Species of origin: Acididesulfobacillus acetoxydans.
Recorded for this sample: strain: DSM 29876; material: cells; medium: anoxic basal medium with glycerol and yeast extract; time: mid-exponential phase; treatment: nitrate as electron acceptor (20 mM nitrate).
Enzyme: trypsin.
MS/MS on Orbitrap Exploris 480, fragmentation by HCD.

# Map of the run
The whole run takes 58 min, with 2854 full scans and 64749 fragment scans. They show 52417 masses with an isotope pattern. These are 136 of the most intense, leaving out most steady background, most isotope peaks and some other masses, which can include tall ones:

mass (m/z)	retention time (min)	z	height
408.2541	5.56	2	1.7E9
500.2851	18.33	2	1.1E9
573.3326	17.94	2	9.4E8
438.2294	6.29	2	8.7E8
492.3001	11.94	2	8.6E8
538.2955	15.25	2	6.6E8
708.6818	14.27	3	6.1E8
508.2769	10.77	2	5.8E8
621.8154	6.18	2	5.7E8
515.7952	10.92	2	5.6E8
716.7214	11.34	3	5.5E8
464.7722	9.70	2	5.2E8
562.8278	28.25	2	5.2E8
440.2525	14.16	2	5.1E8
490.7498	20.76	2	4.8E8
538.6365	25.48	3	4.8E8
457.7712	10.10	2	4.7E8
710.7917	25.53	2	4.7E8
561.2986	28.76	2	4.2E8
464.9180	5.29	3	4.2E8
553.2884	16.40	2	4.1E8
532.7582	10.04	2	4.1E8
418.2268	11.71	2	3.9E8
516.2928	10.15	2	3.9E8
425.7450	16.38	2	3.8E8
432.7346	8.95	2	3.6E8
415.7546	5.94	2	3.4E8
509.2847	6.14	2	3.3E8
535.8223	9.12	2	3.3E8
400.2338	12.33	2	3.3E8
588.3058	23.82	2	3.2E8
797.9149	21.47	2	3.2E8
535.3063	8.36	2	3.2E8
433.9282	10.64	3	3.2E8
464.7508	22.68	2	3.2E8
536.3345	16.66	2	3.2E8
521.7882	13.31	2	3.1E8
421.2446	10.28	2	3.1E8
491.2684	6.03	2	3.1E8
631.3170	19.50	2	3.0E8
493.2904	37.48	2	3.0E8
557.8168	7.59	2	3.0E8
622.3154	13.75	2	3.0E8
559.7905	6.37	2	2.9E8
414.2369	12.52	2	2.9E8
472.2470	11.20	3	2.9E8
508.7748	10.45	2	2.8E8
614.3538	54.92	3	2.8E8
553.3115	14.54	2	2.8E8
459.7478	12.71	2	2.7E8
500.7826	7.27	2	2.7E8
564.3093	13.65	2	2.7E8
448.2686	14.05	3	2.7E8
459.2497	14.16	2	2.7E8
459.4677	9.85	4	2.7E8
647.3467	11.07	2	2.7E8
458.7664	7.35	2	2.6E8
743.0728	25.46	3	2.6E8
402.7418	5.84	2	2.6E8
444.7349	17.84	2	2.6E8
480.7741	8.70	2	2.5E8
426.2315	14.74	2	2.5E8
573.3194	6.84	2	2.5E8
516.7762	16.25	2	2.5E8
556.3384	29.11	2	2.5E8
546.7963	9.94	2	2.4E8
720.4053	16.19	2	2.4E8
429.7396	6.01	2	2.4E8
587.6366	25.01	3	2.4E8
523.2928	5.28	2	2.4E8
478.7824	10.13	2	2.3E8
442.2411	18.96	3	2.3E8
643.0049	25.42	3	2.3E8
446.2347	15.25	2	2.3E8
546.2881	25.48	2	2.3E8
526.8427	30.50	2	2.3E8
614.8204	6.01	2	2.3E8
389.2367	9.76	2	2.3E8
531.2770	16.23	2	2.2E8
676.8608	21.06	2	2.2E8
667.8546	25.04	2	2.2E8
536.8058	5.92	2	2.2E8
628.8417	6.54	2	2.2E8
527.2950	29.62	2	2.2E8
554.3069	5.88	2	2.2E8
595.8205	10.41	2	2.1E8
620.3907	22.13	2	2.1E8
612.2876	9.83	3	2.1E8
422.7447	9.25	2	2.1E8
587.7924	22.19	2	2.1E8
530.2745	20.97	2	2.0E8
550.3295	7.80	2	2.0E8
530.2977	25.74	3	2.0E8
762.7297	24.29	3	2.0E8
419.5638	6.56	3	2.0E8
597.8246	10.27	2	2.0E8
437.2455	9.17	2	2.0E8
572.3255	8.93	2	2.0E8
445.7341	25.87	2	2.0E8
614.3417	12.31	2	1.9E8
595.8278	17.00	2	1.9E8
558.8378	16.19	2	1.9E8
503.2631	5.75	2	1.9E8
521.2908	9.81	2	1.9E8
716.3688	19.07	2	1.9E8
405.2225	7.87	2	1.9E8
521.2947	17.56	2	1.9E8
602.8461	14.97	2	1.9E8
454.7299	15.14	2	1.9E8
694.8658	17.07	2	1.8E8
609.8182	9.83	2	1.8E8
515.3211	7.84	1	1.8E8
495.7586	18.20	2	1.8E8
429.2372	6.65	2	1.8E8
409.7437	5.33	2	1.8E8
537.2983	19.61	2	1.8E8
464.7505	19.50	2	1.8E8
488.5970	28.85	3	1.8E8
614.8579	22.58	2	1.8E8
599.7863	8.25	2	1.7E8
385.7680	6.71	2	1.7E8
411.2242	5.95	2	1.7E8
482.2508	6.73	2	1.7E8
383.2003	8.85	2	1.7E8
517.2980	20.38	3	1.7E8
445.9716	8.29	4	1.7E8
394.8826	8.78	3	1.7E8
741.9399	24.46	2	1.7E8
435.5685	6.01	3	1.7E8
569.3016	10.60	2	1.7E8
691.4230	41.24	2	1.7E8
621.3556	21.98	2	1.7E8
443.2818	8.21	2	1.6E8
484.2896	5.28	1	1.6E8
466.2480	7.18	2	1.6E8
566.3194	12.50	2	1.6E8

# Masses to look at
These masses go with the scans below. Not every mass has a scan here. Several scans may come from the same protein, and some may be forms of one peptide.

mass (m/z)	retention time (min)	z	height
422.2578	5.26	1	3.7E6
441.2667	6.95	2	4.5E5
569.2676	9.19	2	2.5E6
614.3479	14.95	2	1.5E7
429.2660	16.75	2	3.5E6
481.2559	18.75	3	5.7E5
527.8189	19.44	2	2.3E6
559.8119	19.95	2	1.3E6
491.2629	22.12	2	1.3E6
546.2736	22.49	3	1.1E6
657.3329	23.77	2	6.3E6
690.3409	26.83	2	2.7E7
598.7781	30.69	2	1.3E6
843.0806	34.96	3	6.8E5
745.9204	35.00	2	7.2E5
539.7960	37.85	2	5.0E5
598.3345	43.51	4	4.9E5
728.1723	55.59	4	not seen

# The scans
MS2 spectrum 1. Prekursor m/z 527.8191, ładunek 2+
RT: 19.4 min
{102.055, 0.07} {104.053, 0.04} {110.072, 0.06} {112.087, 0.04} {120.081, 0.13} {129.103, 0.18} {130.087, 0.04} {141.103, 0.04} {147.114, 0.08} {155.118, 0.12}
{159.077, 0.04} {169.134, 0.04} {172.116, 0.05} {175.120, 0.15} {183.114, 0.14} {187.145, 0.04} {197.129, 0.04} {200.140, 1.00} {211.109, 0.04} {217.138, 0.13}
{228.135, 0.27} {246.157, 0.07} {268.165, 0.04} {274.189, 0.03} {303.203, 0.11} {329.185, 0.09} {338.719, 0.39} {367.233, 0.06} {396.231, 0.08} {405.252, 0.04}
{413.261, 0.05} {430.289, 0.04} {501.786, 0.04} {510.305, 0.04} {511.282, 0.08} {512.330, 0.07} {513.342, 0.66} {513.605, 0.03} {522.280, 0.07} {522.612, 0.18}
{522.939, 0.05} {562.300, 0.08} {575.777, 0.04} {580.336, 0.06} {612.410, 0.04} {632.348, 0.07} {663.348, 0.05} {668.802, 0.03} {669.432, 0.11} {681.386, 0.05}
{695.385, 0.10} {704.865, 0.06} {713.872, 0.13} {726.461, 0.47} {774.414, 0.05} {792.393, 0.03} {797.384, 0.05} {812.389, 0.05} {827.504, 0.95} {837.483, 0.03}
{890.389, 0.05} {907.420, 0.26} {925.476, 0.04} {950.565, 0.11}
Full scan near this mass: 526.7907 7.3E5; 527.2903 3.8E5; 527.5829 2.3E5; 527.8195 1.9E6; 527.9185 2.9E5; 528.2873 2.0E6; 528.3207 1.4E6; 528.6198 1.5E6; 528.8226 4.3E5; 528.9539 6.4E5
Assigned peaks: y1-H2O = 129.103 | y1-NH3 = 130.087 | y1 = 147.114 | internal TG = 159.077 | internal VP-CO = 169.134 | internal VP = 197.129 | a2 = 200.140 | b2-NH3 = 211.109 | b2 = 228.135 | internal PIG = 268.165 | y3 = 303.203 | b3 = 329.185 | internal GVPI = 367.233 | y9-H2O²⁺ = 405.252 | y5 = 513.342 | y6 = 612.410 | y7 = 669.432 | y8 = 726.461 | y9 = 827.504
Peptide matches: {"NLTGGVPIGVK": 0.99}
Further peaks fit a co-eluting peptide: RYLETEDFVVRR, charge 3, m/z 528.29; its peaks: y1 = 175.120 | y3 = 430.289 | b4 = 562.300 | b5 = 663.348 | b6 = 792.393 | b7 = 907.420

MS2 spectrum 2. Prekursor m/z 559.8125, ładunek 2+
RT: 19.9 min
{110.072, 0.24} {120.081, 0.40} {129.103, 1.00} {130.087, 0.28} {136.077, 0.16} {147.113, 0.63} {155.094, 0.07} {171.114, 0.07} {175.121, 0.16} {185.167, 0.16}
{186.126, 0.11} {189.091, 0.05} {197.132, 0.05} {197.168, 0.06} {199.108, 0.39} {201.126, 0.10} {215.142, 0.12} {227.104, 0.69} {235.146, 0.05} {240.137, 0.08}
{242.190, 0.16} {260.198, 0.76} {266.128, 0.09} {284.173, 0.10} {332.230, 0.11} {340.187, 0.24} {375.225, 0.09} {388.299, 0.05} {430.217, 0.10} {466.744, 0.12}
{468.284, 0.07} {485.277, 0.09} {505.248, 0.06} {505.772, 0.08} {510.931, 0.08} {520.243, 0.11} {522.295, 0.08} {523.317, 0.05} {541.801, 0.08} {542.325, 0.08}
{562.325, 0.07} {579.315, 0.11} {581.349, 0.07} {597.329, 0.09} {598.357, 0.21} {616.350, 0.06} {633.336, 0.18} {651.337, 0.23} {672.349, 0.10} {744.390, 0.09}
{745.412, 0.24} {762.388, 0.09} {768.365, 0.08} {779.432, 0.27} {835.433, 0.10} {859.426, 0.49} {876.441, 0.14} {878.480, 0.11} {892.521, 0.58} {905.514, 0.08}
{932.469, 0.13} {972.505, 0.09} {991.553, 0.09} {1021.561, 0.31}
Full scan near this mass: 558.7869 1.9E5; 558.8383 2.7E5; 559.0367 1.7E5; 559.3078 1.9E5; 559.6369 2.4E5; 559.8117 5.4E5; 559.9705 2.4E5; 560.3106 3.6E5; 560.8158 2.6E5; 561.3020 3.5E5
Assigned peaks: Imm-F = 120.081 | y1-H2O = 129.103 | y1-NH3 = 130.087 | y1 = 147.113 | a2 = 199.108 | b2 = 227.104 | y2-H2O = 242.190 | y2 = 260.198 | b3 = 340.187 | y3 = 375.225 | b7²⁺ = 430.217 | b4 = 468.284 | internal KEFD = 520.243 | y4 = 522.295 | b5-H2O = 579.315 | b5 = 597.329 | y5 = 651.337 | b6 = 744.390 | y6 = 779.432 | b7 = 859.426 | y7 = 892.521 | b8 = 972.505 | y8 = 1021.561
Peptide matches: {"PELKEFDLK": 0.99}

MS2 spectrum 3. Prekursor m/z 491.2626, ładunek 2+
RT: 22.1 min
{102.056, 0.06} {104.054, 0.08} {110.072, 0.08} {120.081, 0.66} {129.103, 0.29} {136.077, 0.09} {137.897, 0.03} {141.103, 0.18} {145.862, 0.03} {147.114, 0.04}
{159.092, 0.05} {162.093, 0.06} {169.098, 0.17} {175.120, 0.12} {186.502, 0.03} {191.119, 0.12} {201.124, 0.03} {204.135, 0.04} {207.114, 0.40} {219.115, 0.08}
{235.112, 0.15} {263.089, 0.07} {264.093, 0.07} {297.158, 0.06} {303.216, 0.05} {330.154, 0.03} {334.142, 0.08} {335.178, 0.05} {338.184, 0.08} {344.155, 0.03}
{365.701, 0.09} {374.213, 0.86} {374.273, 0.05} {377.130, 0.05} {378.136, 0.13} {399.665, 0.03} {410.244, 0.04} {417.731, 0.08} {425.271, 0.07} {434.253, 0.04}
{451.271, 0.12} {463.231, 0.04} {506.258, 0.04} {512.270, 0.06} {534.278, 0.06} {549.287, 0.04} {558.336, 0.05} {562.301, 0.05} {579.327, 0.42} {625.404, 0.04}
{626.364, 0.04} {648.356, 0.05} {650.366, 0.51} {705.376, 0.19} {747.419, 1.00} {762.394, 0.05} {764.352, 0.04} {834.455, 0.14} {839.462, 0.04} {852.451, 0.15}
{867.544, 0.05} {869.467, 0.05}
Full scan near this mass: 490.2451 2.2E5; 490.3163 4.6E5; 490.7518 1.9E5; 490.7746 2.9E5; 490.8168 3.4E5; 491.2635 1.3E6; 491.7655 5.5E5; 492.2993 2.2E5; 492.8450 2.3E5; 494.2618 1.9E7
Assigned peaks: Imm-F = 120.081 | Imm-Y = 136.077 | internal PA-CO = 141.103 | internal PA = 169.098 | y1 = 175.120 | a2 = 207.114 | b2 = 235.112 | internal PAQ = 297.158 | y2 = 338.184 | y6-NH3²⁺ = 365.701 | y6²⁺ = 374.213 | internal PAQL = 410.244 | y7²⁺ = 417.731 | y3 = 451.271 | y4-NH3 = 562.301 | y4 = 579.327 | y5 = 650.366 | y6 = 747.419 | y7 = 834.455
Peptide matches: {"FSPAQLYR": 0.99}

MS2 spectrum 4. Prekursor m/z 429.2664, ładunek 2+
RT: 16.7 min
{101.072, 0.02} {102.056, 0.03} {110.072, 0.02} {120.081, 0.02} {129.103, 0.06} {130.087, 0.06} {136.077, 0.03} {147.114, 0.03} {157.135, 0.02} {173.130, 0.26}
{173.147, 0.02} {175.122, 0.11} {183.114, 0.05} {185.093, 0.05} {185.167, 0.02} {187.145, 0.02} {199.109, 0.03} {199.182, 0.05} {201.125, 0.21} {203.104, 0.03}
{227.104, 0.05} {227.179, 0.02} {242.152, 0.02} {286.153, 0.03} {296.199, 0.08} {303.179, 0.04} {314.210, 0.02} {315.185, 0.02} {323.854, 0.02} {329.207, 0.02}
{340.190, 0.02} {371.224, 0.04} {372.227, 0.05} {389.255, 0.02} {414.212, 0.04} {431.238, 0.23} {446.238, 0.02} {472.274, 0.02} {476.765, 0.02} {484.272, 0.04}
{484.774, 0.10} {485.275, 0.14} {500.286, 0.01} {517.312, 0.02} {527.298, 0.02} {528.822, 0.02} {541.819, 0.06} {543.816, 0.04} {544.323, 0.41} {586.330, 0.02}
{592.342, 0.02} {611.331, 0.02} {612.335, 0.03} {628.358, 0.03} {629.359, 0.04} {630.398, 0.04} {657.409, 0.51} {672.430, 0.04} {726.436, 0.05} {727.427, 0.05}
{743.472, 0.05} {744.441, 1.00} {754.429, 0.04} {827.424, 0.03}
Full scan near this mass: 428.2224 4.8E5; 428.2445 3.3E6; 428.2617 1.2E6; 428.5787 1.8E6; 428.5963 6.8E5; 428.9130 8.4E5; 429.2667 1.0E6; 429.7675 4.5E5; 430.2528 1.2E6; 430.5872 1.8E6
Assigned peaks: Imm-Q = 101.072 | a2 = 173.130 | y1 = 175.122 | b2-H2O = 183.114 | internal LL-CO = 199.182 | b2 = 201.125 | internal LL = 227.179 | internal LQ = 242.152 | y2-NH3 = 286.153 | b3-H2O = 296.199 | y2 = 303.179 | b3 = 314.210 | y5²⁺ = 329.207 | y3-NH3 = 414.212 | y3 = 431.238 | y4-NH3 = 527.298 | y4 = 544.323 | y5 = 657.409 | y6-H2O = 726.436 | y6 = 744.441
Peptide matches: {"ISLLQQR": 0.99}

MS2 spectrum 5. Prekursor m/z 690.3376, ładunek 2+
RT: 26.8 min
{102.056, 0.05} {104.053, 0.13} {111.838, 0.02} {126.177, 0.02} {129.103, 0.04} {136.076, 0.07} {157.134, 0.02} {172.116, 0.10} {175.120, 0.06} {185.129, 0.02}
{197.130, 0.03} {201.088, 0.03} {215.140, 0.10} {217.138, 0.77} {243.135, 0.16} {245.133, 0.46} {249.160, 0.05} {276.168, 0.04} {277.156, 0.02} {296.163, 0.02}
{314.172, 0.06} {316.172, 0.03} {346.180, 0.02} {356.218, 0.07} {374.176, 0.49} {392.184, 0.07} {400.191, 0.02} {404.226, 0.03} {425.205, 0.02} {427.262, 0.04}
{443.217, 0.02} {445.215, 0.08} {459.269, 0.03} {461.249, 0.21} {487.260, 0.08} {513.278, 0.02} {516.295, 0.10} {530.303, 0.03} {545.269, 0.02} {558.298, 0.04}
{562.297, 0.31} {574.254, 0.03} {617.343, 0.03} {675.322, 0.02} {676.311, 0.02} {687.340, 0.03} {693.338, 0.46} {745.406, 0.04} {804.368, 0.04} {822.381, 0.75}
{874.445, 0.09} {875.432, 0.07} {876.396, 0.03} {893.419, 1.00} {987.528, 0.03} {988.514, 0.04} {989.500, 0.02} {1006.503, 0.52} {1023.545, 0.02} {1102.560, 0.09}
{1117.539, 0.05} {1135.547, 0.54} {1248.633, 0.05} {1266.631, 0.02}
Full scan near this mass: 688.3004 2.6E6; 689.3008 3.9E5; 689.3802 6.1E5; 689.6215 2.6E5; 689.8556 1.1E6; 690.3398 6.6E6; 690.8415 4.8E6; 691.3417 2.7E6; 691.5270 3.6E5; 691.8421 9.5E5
Assigned peaks: Imm-E = 102.056 | Imm-M = 104.053 | internal LA-CO = 157.134 | y1 = 175.120 | internal LA = 185.129 | internal AE = 201.088 | internal LE-CO = 215.140 | a2 = 217.138 | internal LE = 243.135 | b2 = 245.133 | y2 = 276.168 | internal ELA-H2O = 296.163 | internal ELA = 314.172 | a3 = 346.180 | internal LEL = 356.218 | b3 = 374.176 | y3 = 404.226 | internal ELAE = 443.217 | internal LAEM = 445.215 | a4 = 459.269 | y4 = 461.249 | b4 = 487.260 | a5 = 530.303 | y5-NH3 = 545.269 | b5 = 558.298 | y5 = 562.297 | y6-H2O = 675.322 | y6-NH3 = 676.311 | b6 = 687.340 | y6 = 693.338 | y7-H2O = 804.368 | y7 = 822.381 | y8-NH3 = 876.396 | y8 = 893.419 | y9 = 1006.503 | y10-H2O = 1117.539 | y10 = 1135.547 | y11 = 1248.633
Peptide matches: {"MLELAEMTGQTR": 0.99}

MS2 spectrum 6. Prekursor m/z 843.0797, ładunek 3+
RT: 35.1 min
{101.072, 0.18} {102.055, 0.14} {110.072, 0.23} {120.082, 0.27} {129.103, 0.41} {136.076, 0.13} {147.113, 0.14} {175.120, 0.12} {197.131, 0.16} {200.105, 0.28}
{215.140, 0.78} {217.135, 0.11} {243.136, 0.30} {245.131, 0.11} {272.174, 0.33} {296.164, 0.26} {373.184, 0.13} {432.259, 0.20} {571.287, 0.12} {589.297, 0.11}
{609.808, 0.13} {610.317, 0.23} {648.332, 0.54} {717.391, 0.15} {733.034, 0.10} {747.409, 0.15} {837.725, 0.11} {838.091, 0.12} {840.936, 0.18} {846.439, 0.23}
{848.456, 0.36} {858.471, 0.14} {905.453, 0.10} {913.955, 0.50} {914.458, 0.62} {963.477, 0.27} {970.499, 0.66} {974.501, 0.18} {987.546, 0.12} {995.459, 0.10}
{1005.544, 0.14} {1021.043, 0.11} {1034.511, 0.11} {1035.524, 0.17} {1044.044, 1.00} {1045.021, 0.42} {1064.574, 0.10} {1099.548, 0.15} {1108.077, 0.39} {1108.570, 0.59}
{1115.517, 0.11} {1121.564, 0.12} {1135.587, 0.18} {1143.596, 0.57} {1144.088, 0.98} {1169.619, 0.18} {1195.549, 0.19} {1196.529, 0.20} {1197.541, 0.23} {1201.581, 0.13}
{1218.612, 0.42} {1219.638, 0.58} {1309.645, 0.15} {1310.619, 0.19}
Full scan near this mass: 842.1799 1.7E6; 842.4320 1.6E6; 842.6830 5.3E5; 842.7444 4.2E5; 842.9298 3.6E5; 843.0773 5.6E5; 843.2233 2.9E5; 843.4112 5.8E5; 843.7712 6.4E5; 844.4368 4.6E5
Assigned peaks: no assignments
Peptide matches: no peptide assigned
Seems to contain ions of: EIAQFIFRPGFSTADTVTDISGR, charge 3, m/z 843.44; its peaks: y1 = 175.120 | b2 = 243.136 | y4 = 432.259 | b5 = 589.297 | y6 = 648.332 | y9 = 963.477 | y10 = 1034.511

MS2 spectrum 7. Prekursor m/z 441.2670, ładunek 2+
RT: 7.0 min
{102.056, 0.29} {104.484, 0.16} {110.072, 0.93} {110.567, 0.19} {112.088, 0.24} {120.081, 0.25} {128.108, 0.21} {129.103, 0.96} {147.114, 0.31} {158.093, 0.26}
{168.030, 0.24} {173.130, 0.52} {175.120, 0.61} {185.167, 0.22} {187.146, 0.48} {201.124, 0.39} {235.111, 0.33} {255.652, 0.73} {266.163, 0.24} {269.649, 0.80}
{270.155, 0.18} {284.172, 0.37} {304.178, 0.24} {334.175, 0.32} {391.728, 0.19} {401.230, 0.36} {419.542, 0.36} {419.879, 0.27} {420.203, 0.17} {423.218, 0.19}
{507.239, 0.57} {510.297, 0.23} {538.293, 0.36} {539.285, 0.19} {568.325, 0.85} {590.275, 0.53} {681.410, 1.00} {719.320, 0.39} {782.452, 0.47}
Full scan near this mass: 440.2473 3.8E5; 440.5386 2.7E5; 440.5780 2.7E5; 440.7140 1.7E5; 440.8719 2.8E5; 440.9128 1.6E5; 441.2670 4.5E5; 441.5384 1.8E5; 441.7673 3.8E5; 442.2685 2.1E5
Assigned peaks: Imm-H = 110.072 | y1-H2O = 129.103 | y1 = 147.114 | a2 = 173.130 | b2 = 201.124 | y2-H2O = 266.163 | y2 = 284.172 | y7²⁺ = 391.728 | y5 = 568.325 | y6 = 681.410 | y7 = 782.452
Peptide matches: {"VTIGQVHK": 0.99}
Further peaks fit a co-eluting peptide: RFPHEM(ox)SGGMR, charge 3, m/z 440.87; its peaks: y1 = 175.120 | b2 = 304.178 | b3 = 401.230 | y4 = 420.203 | y5 = 507.239 | b4 = 538.293

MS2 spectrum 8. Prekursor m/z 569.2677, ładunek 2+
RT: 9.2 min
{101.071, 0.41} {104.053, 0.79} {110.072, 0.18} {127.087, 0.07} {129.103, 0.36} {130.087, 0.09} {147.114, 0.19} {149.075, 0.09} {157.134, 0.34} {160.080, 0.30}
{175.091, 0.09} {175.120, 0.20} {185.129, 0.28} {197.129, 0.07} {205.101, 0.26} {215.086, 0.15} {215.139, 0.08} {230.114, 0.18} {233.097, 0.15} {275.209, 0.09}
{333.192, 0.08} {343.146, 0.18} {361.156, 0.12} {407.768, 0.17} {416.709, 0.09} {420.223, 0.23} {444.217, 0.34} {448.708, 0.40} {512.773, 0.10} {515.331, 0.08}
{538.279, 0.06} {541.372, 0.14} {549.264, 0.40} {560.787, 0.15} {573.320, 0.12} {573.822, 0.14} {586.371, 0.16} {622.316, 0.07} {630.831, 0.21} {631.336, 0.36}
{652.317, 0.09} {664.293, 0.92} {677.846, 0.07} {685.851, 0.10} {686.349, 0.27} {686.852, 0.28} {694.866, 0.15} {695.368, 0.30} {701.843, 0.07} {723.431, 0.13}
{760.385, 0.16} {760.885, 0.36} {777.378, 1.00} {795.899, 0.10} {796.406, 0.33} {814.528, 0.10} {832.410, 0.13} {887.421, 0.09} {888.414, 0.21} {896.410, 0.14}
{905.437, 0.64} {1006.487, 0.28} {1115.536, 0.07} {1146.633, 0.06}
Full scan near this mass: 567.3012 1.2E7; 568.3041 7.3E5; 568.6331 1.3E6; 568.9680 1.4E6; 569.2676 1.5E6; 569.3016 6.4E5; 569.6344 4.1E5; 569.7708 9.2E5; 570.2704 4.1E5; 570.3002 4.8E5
Assigned peaks: Imm-Q = 101.071 | Imm-M = 104.053 | y1 = 175.120 | a2 = 205.101 | b2-H2O = 215.086 | internal TQ = 230.114 | b2 = 233.097 | y3 = 333.192 | b3-H2O = 343.146 | b3 = 361.156 | y4 = 420.223 | y8-H2O²⁺ = 444.217 | y5 = 549.264 | y6 = 664.293 | y7 = 777.378 | y8-H2O = 887.421 | y8-NH3 = 888.414 | y8 = 905.437 | y9 = 1006.487
Peptide matches: {"MTQLDESSAR": 0.99}

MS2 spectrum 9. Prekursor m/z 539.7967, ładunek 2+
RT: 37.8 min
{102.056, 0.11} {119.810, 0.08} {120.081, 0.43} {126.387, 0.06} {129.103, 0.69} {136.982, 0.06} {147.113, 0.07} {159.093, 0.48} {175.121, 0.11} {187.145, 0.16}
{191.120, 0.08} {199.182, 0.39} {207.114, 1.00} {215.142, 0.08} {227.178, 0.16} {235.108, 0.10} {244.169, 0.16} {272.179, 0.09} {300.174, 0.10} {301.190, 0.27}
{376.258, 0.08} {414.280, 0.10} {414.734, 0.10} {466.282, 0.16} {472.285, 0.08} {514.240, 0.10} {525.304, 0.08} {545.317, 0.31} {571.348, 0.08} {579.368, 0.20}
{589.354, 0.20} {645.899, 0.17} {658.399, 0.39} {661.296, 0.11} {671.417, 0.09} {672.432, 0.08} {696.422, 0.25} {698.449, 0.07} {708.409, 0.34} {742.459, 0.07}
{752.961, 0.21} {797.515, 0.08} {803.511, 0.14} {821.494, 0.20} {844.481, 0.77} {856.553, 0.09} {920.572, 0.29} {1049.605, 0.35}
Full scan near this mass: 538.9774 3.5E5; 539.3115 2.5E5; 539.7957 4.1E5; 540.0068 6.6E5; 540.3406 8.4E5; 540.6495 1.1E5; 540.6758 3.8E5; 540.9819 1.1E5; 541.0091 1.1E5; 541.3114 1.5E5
Assigned peaks: Imm-F = 120.081 | y1-H2O = 129.103 | y1 = 147.113 | Imm-W = 159.093 | a2 = 207.114 | b2 = 235.108 | y2 = 244.169 | internal WI-CO = 272.179 | internal WI = 300.174 | y3 = 301.190 | y4 = 414.280 | y5 = 545.317 | y6 = 658.399 | y7 = 844.481
Peptide matches: {"SFWIMLGPK": 0.99}
Further peaks fit a co-eluting peptide: ILTLKEVIELYKR, charge 3, m/z 540.01; its peaks: y1 = 175.121 | b2 = 227.178 | y3 = 466.282 | y4 = 579.368 | b6 = 698.449 | y5 = 708.409 | b7 = 797.515 | y6 = 821.494 | y8 = 1049.605

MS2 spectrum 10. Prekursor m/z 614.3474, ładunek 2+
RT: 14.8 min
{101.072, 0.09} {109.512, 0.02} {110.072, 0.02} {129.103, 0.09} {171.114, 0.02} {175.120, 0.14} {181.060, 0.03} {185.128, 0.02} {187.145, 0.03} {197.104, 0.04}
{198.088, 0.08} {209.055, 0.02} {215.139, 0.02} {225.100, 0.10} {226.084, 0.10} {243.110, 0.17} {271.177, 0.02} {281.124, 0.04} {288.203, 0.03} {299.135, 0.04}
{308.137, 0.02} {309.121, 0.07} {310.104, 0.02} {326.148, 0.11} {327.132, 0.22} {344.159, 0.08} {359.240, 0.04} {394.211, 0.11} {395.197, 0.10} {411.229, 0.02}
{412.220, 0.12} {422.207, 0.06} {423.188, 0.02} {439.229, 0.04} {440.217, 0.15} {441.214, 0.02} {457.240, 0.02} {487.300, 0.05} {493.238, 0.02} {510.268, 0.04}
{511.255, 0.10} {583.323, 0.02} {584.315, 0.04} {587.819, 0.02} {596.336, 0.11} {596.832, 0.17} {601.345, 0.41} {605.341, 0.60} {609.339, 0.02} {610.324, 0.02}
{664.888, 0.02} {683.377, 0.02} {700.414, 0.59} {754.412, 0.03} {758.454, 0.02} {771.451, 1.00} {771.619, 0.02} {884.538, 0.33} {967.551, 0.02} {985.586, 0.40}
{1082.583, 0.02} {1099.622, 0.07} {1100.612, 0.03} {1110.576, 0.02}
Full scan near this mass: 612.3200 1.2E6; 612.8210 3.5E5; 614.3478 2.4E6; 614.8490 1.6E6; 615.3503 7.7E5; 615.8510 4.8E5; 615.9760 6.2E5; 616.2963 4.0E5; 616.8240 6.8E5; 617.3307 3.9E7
Assigned peaks: a1 = 101.072 | internal AV = 171.114 | y1 = 175.120 | internal LA = 185.128 | internal TL-CO = 187.145 | internal TL = 215.139 | b2-H2O = 225.100 | b2-NH3 = 226.084 | b2 = 243.110 | y2-NH3 = 271.177 | y2 = 288.203 | b3-H2O = 326.148 | b3-NH3 = 327.132 | b3 = 344.159 | y3 = 359.240 | b4-H2O = 439.229 | b4-NH3 = 440.217 | b4 = 457.240 | y4 = 487.300 | b5-H2O = 510.268 | b5-NH3 = 511.255 | y5-NH3 = 584.315 | y5 = 601.345 | p-H2O²⁺ = 605.341 | b6-H2O = 609.339 | b6-NH3 = 610.324 | y6 = 700.414 | y7 = 771.451 | y8 = 884.538 | y9 = 985.586 | y10 = 1099.622
Peptide matches: {"QNTLAVNQAIR": 0.99}

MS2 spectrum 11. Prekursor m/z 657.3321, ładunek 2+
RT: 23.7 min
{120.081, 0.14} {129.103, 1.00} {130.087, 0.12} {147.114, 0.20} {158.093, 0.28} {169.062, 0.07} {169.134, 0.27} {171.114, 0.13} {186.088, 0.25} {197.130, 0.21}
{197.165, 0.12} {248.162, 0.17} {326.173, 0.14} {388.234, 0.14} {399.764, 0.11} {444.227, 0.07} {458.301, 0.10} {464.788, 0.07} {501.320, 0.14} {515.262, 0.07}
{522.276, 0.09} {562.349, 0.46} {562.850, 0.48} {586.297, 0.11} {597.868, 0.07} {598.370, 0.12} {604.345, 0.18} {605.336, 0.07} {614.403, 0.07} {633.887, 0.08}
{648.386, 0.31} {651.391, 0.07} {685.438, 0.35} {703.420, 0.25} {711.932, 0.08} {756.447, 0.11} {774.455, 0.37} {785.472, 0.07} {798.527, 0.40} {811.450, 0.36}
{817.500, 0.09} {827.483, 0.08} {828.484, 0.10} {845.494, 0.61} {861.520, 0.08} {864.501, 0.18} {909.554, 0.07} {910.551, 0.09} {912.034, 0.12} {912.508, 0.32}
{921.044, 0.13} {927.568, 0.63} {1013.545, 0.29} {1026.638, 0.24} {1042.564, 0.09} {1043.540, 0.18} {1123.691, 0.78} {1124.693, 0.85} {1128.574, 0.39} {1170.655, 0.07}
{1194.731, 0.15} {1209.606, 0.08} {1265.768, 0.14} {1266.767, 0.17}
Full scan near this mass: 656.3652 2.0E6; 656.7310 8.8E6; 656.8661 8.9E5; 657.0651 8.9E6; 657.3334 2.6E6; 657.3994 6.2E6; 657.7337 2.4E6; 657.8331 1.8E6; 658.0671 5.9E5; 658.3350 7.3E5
Assigned peaks: Imm-F = 120.081 | a2 = 158.093 | b2-NH3 = 169.062 | b2 = 186.088 | y3 = 388.234 | y4 = 501.320 | y5 = 648.386 | y6 = 811.450 | y8 = 1013.545 | y9 = 1128.574
Peptide matches: {"NADTTYFIVNR": 0.99}
Further peaks fit a co-eluting peptide: KIGTFGVAAPVEIARPITK, charge 3, m/z 656.73; its peaks: y1 = 147.114 | y2 = 248.162 | y4 = 458.301 | b6 = 604.345 | y5 = 614.403 | y6 = 685.438 | b7 = 703.420 | b8 = 774.455 | y7 = 798.527 | b9 = 845.494 | y8 = 927.568 | y9 = 1026.638 | y10 = 1123.691 | b12 = 1170.655 | y11 = 1194.731 | y12 = 1265.768

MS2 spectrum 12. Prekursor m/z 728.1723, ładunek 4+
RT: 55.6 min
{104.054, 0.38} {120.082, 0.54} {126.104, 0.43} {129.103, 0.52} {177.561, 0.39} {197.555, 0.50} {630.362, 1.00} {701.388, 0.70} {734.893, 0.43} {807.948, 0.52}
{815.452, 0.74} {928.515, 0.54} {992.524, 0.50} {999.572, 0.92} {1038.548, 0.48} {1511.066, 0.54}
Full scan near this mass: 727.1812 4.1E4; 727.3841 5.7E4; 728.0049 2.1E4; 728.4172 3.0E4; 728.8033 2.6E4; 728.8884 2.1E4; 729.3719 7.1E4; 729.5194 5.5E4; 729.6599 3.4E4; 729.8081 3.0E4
Assigned peaks: y6 = 630.362 | y7 = 701.388 | y8 = 815.452 | y9 = 928.515 | y10 = 999.572
Peptide matches: {"IASITDVIKEIASQTNLLALNAAIEAAR": 0.60}

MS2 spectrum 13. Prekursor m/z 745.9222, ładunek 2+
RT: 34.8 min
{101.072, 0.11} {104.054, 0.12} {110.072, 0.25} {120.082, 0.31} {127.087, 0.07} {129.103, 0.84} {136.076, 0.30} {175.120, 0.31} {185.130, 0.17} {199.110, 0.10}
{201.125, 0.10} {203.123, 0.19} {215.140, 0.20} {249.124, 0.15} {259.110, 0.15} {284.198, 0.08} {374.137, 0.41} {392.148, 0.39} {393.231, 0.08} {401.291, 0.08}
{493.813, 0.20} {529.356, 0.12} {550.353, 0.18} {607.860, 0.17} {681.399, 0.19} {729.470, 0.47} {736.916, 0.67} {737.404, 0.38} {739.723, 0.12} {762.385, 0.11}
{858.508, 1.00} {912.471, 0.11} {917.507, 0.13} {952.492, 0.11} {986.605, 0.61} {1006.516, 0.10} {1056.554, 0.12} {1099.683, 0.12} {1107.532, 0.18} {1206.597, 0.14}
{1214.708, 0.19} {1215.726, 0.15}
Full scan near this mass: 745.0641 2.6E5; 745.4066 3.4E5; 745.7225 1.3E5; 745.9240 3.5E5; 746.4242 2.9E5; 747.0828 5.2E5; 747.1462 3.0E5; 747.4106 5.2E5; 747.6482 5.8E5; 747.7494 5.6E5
Assigned peaks: Imm-Q = 101.072 | Imm-F = 120.082 | y1 = 175.120 | internal SL = 201.125 | a2 = 249.124 | b2-H2O = 259.110 | b3-H2O = 374.137 | b3 = 392.148 | y3 = 401.291 | y8²⁺ = 493.813 | y4 = 529.356 | y9²⁺ = 550.353 | y10²⁺ = 607.860 | y11²⁺ = 681.399 | y6 = 729.470 | p-H2O²⁺ = 736.916 | p-NH3²⁺ = 737.404 | b6 = 762.385 | y7 = 858.508 | y8 = 986.605 | y9 = 1099.683 | y10 = 1214.708
Peptide matches: {"EFDLKESLQLLR": 0.99}

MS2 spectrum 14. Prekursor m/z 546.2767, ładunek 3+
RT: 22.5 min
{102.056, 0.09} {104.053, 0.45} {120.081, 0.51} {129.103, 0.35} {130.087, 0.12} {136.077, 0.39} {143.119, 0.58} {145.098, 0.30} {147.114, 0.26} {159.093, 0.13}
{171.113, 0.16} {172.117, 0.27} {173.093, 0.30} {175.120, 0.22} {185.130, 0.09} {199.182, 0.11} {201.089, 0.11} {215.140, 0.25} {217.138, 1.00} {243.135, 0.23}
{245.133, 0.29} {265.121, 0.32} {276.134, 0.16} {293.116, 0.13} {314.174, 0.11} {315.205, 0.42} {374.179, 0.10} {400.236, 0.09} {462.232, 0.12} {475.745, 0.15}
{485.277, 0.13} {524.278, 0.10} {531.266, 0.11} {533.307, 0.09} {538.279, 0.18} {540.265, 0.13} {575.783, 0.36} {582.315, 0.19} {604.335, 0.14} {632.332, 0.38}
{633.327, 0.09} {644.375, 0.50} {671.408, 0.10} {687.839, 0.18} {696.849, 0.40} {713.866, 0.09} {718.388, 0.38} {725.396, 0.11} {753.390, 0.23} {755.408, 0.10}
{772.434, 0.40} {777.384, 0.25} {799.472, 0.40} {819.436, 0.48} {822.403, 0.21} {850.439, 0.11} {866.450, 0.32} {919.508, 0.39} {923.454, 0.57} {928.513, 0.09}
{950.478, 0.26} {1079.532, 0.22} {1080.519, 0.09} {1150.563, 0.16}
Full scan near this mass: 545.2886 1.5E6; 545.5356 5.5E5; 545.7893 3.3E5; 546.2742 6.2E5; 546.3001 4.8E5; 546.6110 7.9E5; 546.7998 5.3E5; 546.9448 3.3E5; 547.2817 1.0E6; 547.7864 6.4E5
Relative to scan 5, the neutral mass is about 257.15 Da heavier. Shared peaks include scan 5's b2 and b3. Moved by the same mass: that scan's y2 to 533.307 (y4 here), y4 to 718.388 (y6 here), y5 to 819.436 (y7 here), y6 to 950.478 (y8 here), y7 to 1079.532 (y9 here).
Assigned peaks: Imm-E = 102.056 | Imm-M = 104.053 | y1-H2O = 129.103 | y1-NH3 = 130.087 | y1 = 147.114 | a2 = 217.138 | b2 = 245.133 | internal ELA = 314.174 | b3 = 374.179 | y8²⁺ = 475.745 | y9-H2O²⁺ = 531.266 | y4 = 533.307 | y9²⁺ = 540.265 | y10²⁺ = 575.783 | y11²⁺ = 632.332 | y12-H2O²⁺ = 687.839 | y12²⁺ = 696.849 | y6 = 718.388 | y13²⁺ = 753.390 | y7 = 819.436 | y8 = 950.478 | y9 = 1079.532 | y10 = 1150.563
Peptide matches: {"MLELAEMTGQTREK": 0.99}

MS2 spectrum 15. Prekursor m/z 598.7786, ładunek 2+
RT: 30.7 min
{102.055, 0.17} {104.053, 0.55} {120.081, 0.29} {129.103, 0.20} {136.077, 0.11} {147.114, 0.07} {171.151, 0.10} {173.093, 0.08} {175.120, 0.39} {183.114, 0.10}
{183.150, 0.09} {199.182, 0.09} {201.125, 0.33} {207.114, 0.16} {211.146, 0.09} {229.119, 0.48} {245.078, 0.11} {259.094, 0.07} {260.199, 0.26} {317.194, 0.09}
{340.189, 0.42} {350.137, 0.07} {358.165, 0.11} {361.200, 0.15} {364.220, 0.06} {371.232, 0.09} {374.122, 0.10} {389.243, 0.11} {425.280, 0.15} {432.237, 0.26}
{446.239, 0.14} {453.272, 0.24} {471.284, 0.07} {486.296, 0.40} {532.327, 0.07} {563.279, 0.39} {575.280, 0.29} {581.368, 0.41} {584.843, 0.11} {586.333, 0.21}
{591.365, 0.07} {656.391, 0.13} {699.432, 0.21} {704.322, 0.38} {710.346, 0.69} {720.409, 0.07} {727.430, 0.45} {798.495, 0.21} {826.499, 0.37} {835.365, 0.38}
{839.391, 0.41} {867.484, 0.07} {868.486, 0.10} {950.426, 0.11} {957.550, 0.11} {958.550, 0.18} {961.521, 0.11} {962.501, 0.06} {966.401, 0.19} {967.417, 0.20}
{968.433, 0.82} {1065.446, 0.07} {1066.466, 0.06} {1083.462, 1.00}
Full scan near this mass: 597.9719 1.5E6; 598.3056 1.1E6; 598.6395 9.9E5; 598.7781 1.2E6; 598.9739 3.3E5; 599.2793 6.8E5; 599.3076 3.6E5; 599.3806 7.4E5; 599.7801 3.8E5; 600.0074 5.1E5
Assigned peaks: Imm-E = 102.055 | Imm-M = 104.053 | Imm-F = 120.081 | y1 = 175.120 | a2 = 201.125 | b2 = 229.119 | internal DE = 245.078 | internal EE = 259.094 | b3 = 358.165 | y2 = 361.200 | internal DEE = 374.122 | y3 = 432.237 | y4 = 563.279 | y5 = 710.346 | y6 = 839.391 | y7-H2O = 950.426 | y7 = 968.433 | y8-H2O = 1065.446 | y8 = 1083.462
Peptide matches: {"IDEEFMAWR": 0.99}
Further peaks fit a co-eluting peptide: AFRPALAVMMEEEAAR, charge 3, m/z 597.97; its peaks: y3 = 317.194 | y4 = 446.239 | y5 = 575.280 | b6 = 656.391 | y6 = 704.322 | b7 = 727.430 | b8 = 826.499 | y7 = 835.365 | y8 = 966.401

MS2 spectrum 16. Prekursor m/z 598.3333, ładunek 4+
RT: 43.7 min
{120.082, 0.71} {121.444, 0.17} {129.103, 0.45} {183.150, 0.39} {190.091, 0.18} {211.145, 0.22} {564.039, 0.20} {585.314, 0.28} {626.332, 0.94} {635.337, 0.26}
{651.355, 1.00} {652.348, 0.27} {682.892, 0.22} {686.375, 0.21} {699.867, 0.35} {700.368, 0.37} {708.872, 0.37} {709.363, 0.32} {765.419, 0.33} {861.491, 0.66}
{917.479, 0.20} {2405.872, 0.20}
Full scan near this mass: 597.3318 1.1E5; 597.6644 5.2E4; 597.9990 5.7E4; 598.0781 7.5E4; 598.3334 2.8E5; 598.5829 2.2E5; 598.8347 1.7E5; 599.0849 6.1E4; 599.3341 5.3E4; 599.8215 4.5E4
Assigned peaks: Imm-F = 120.082 | y1-H2O = 129.103 | internal IP-CO = 183.150 | internal IP = 211.145 | b11-H2O²⁺ = 626.332 | b11²⁺ = 635.337 | y5 = 651.355 | b12-H2O²⁺ = 699.867 | b12-H2O²⁺ isotope = 700.368 | b12²⁺ = 708.872 | b13²⁺ = 765.419 | y7 = 861.491
Peptide matches: {"KLQDQTHGFLTFIPLPFYPK": 0.60}

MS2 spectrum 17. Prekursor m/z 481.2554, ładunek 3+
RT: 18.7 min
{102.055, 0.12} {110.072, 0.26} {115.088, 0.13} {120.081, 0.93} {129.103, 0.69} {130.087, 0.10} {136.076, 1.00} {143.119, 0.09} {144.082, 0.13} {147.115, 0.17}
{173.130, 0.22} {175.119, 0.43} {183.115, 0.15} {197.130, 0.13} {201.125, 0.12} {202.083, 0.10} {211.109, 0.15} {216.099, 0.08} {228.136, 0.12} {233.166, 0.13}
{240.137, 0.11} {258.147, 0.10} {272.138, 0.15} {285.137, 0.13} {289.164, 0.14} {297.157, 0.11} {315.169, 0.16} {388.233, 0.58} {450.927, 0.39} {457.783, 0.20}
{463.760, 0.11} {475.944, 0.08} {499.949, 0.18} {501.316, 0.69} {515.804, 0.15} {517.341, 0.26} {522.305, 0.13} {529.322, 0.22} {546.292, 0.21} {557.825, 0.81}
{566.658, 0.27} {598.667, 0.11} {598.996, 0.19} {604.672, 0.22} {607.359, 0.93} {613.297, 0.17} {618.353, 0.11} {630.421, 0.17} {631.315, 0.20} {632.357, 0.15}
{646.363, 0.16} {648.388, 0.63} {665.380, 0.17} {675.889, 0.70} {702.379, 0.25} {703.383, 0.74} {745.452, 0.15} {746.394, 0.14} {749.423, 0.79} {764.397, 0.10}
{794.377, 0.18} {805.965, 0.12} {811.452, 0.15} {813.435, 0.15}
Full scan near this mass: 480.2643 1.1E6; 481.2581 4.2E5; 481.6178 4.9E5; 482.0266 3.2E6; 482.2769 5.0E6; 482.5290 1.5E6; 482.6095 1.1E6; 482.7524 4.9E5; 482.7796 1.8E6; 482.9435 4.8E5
Against scan 11, the neutral mass is about 128.09 Da heavier. The peaks in common include scan 11's y3, y4, y5 and y6.
Assigned peaks: Imm-F = 120.081 | Imm-Y = 136.076 | y1 = 175.119 | y2-NH3 = 272.138 | y2 = 289.164 | b3-NH3 = 297.157 | y3 = 388.233 | y4 = 501.316 | b6-H2O = 613.297 | b6 = 631.315 | y5 = 648.388 | b7 = 794.377 | y6 = 811.452
Peptide matches: {"KNADTTYFIVNR": 0.99}
Further peaks fit a co-eluting peptide: GSLGVELER, charge 2, m/z 480.26; its peaks: b3 = 258.147 | b4 = 315.169 | y4 = 546.292 | y6 = 702.379

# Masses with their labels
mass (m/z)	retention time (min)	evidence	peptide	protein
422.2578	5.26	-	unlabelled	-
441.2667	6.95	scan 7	VTIGQVHK	Methyl-accepting chemotaxis protein (A0A8S0XUJ7)
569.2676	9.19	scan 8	MTQLDESSAR	Methyl-accepting chemotaxis protein (A0A8S0XUJ7)
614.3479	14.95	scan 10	QNTLAVNQAIR	Methyl-accepting chemotaxis protein (A0A8S0XUJ7)
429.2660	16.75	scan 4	ISLLQQR	Methyl-accepting chemotaxis protein (A0A8S0XUJ7)
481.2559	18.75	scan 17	KNADTTYFIVNR	mqnE
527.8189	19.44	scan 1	NLTGGVPIGVK	Glutamate synthase large subunit-like protein (A0A8S0Y4J8)
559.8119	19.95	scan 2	PELKEFDLK	Methyl-accepting chemotaxis protein (A0A8S0XUJ7)
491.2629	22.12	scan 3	FSPAQLYR	Glutamate synthase large subunit-like protein (A0A8S0Y4J8)
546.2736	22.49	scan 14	MLELAEMTGQTREK	Methyl-accepting chemotaxis protein (A0A8S0XUJ7)
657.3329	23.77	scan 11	NADTTYFIVNR	mqnE
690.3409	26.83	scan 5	MLELAEMTGQTR	Methyl-accepting chemotaxis protein (A0A8S0XUJ7)
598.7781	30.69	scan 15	IDEEFMAWR	Methyl-accepting chemotaxis protein (A0A8S0XUJ7)
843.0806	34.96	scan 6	unlabelled	-
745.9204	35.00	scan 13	EFDLKESLQLLR	Methyl-accepting chemotaxis protein (A0A8S0XUJ7)
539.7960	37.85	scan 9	SFWIMLGPK	mqnE
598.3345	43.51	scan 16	KLQDQTHGFLTFIPLPFYPK (uncertain)	mqnE, if the peptide is right
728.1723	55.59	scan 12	IASITDVIKEIASQTNLLALNAAIEAAR (uncertain)	Methyl-accepting chemotaxis protein (A0A8S0XUJ7), if the peptide is right

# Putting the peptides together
- Scans 1 and 3: 2 peptides of Glutamate synthase large subunit-like protein (DEACI_3486, A0A8S0Y4J8). These scans cover residues 99-106 and 266-276 of its 466 residues.
- Scans 2, 4, 5, 7, 8, 10, 13, 14 and 15: 9 peptides of Methyl-accepting chemotaxis protein (DEACI_0123, A0A8S0XUJ7). These scans cover residues 2-17, 83-99, 177-183, 244-267 and 333-343 of its 418 residues. Scan 12 may belong here too.
- Scans 9, 11 and 17: 3 peptides of Aminodeoxyfutalosine synthase (mqnE, A0A8S0WGB4). These scans cover residues 51-62 and 296-304 of its 373 residues. Scan 16 may belong here too.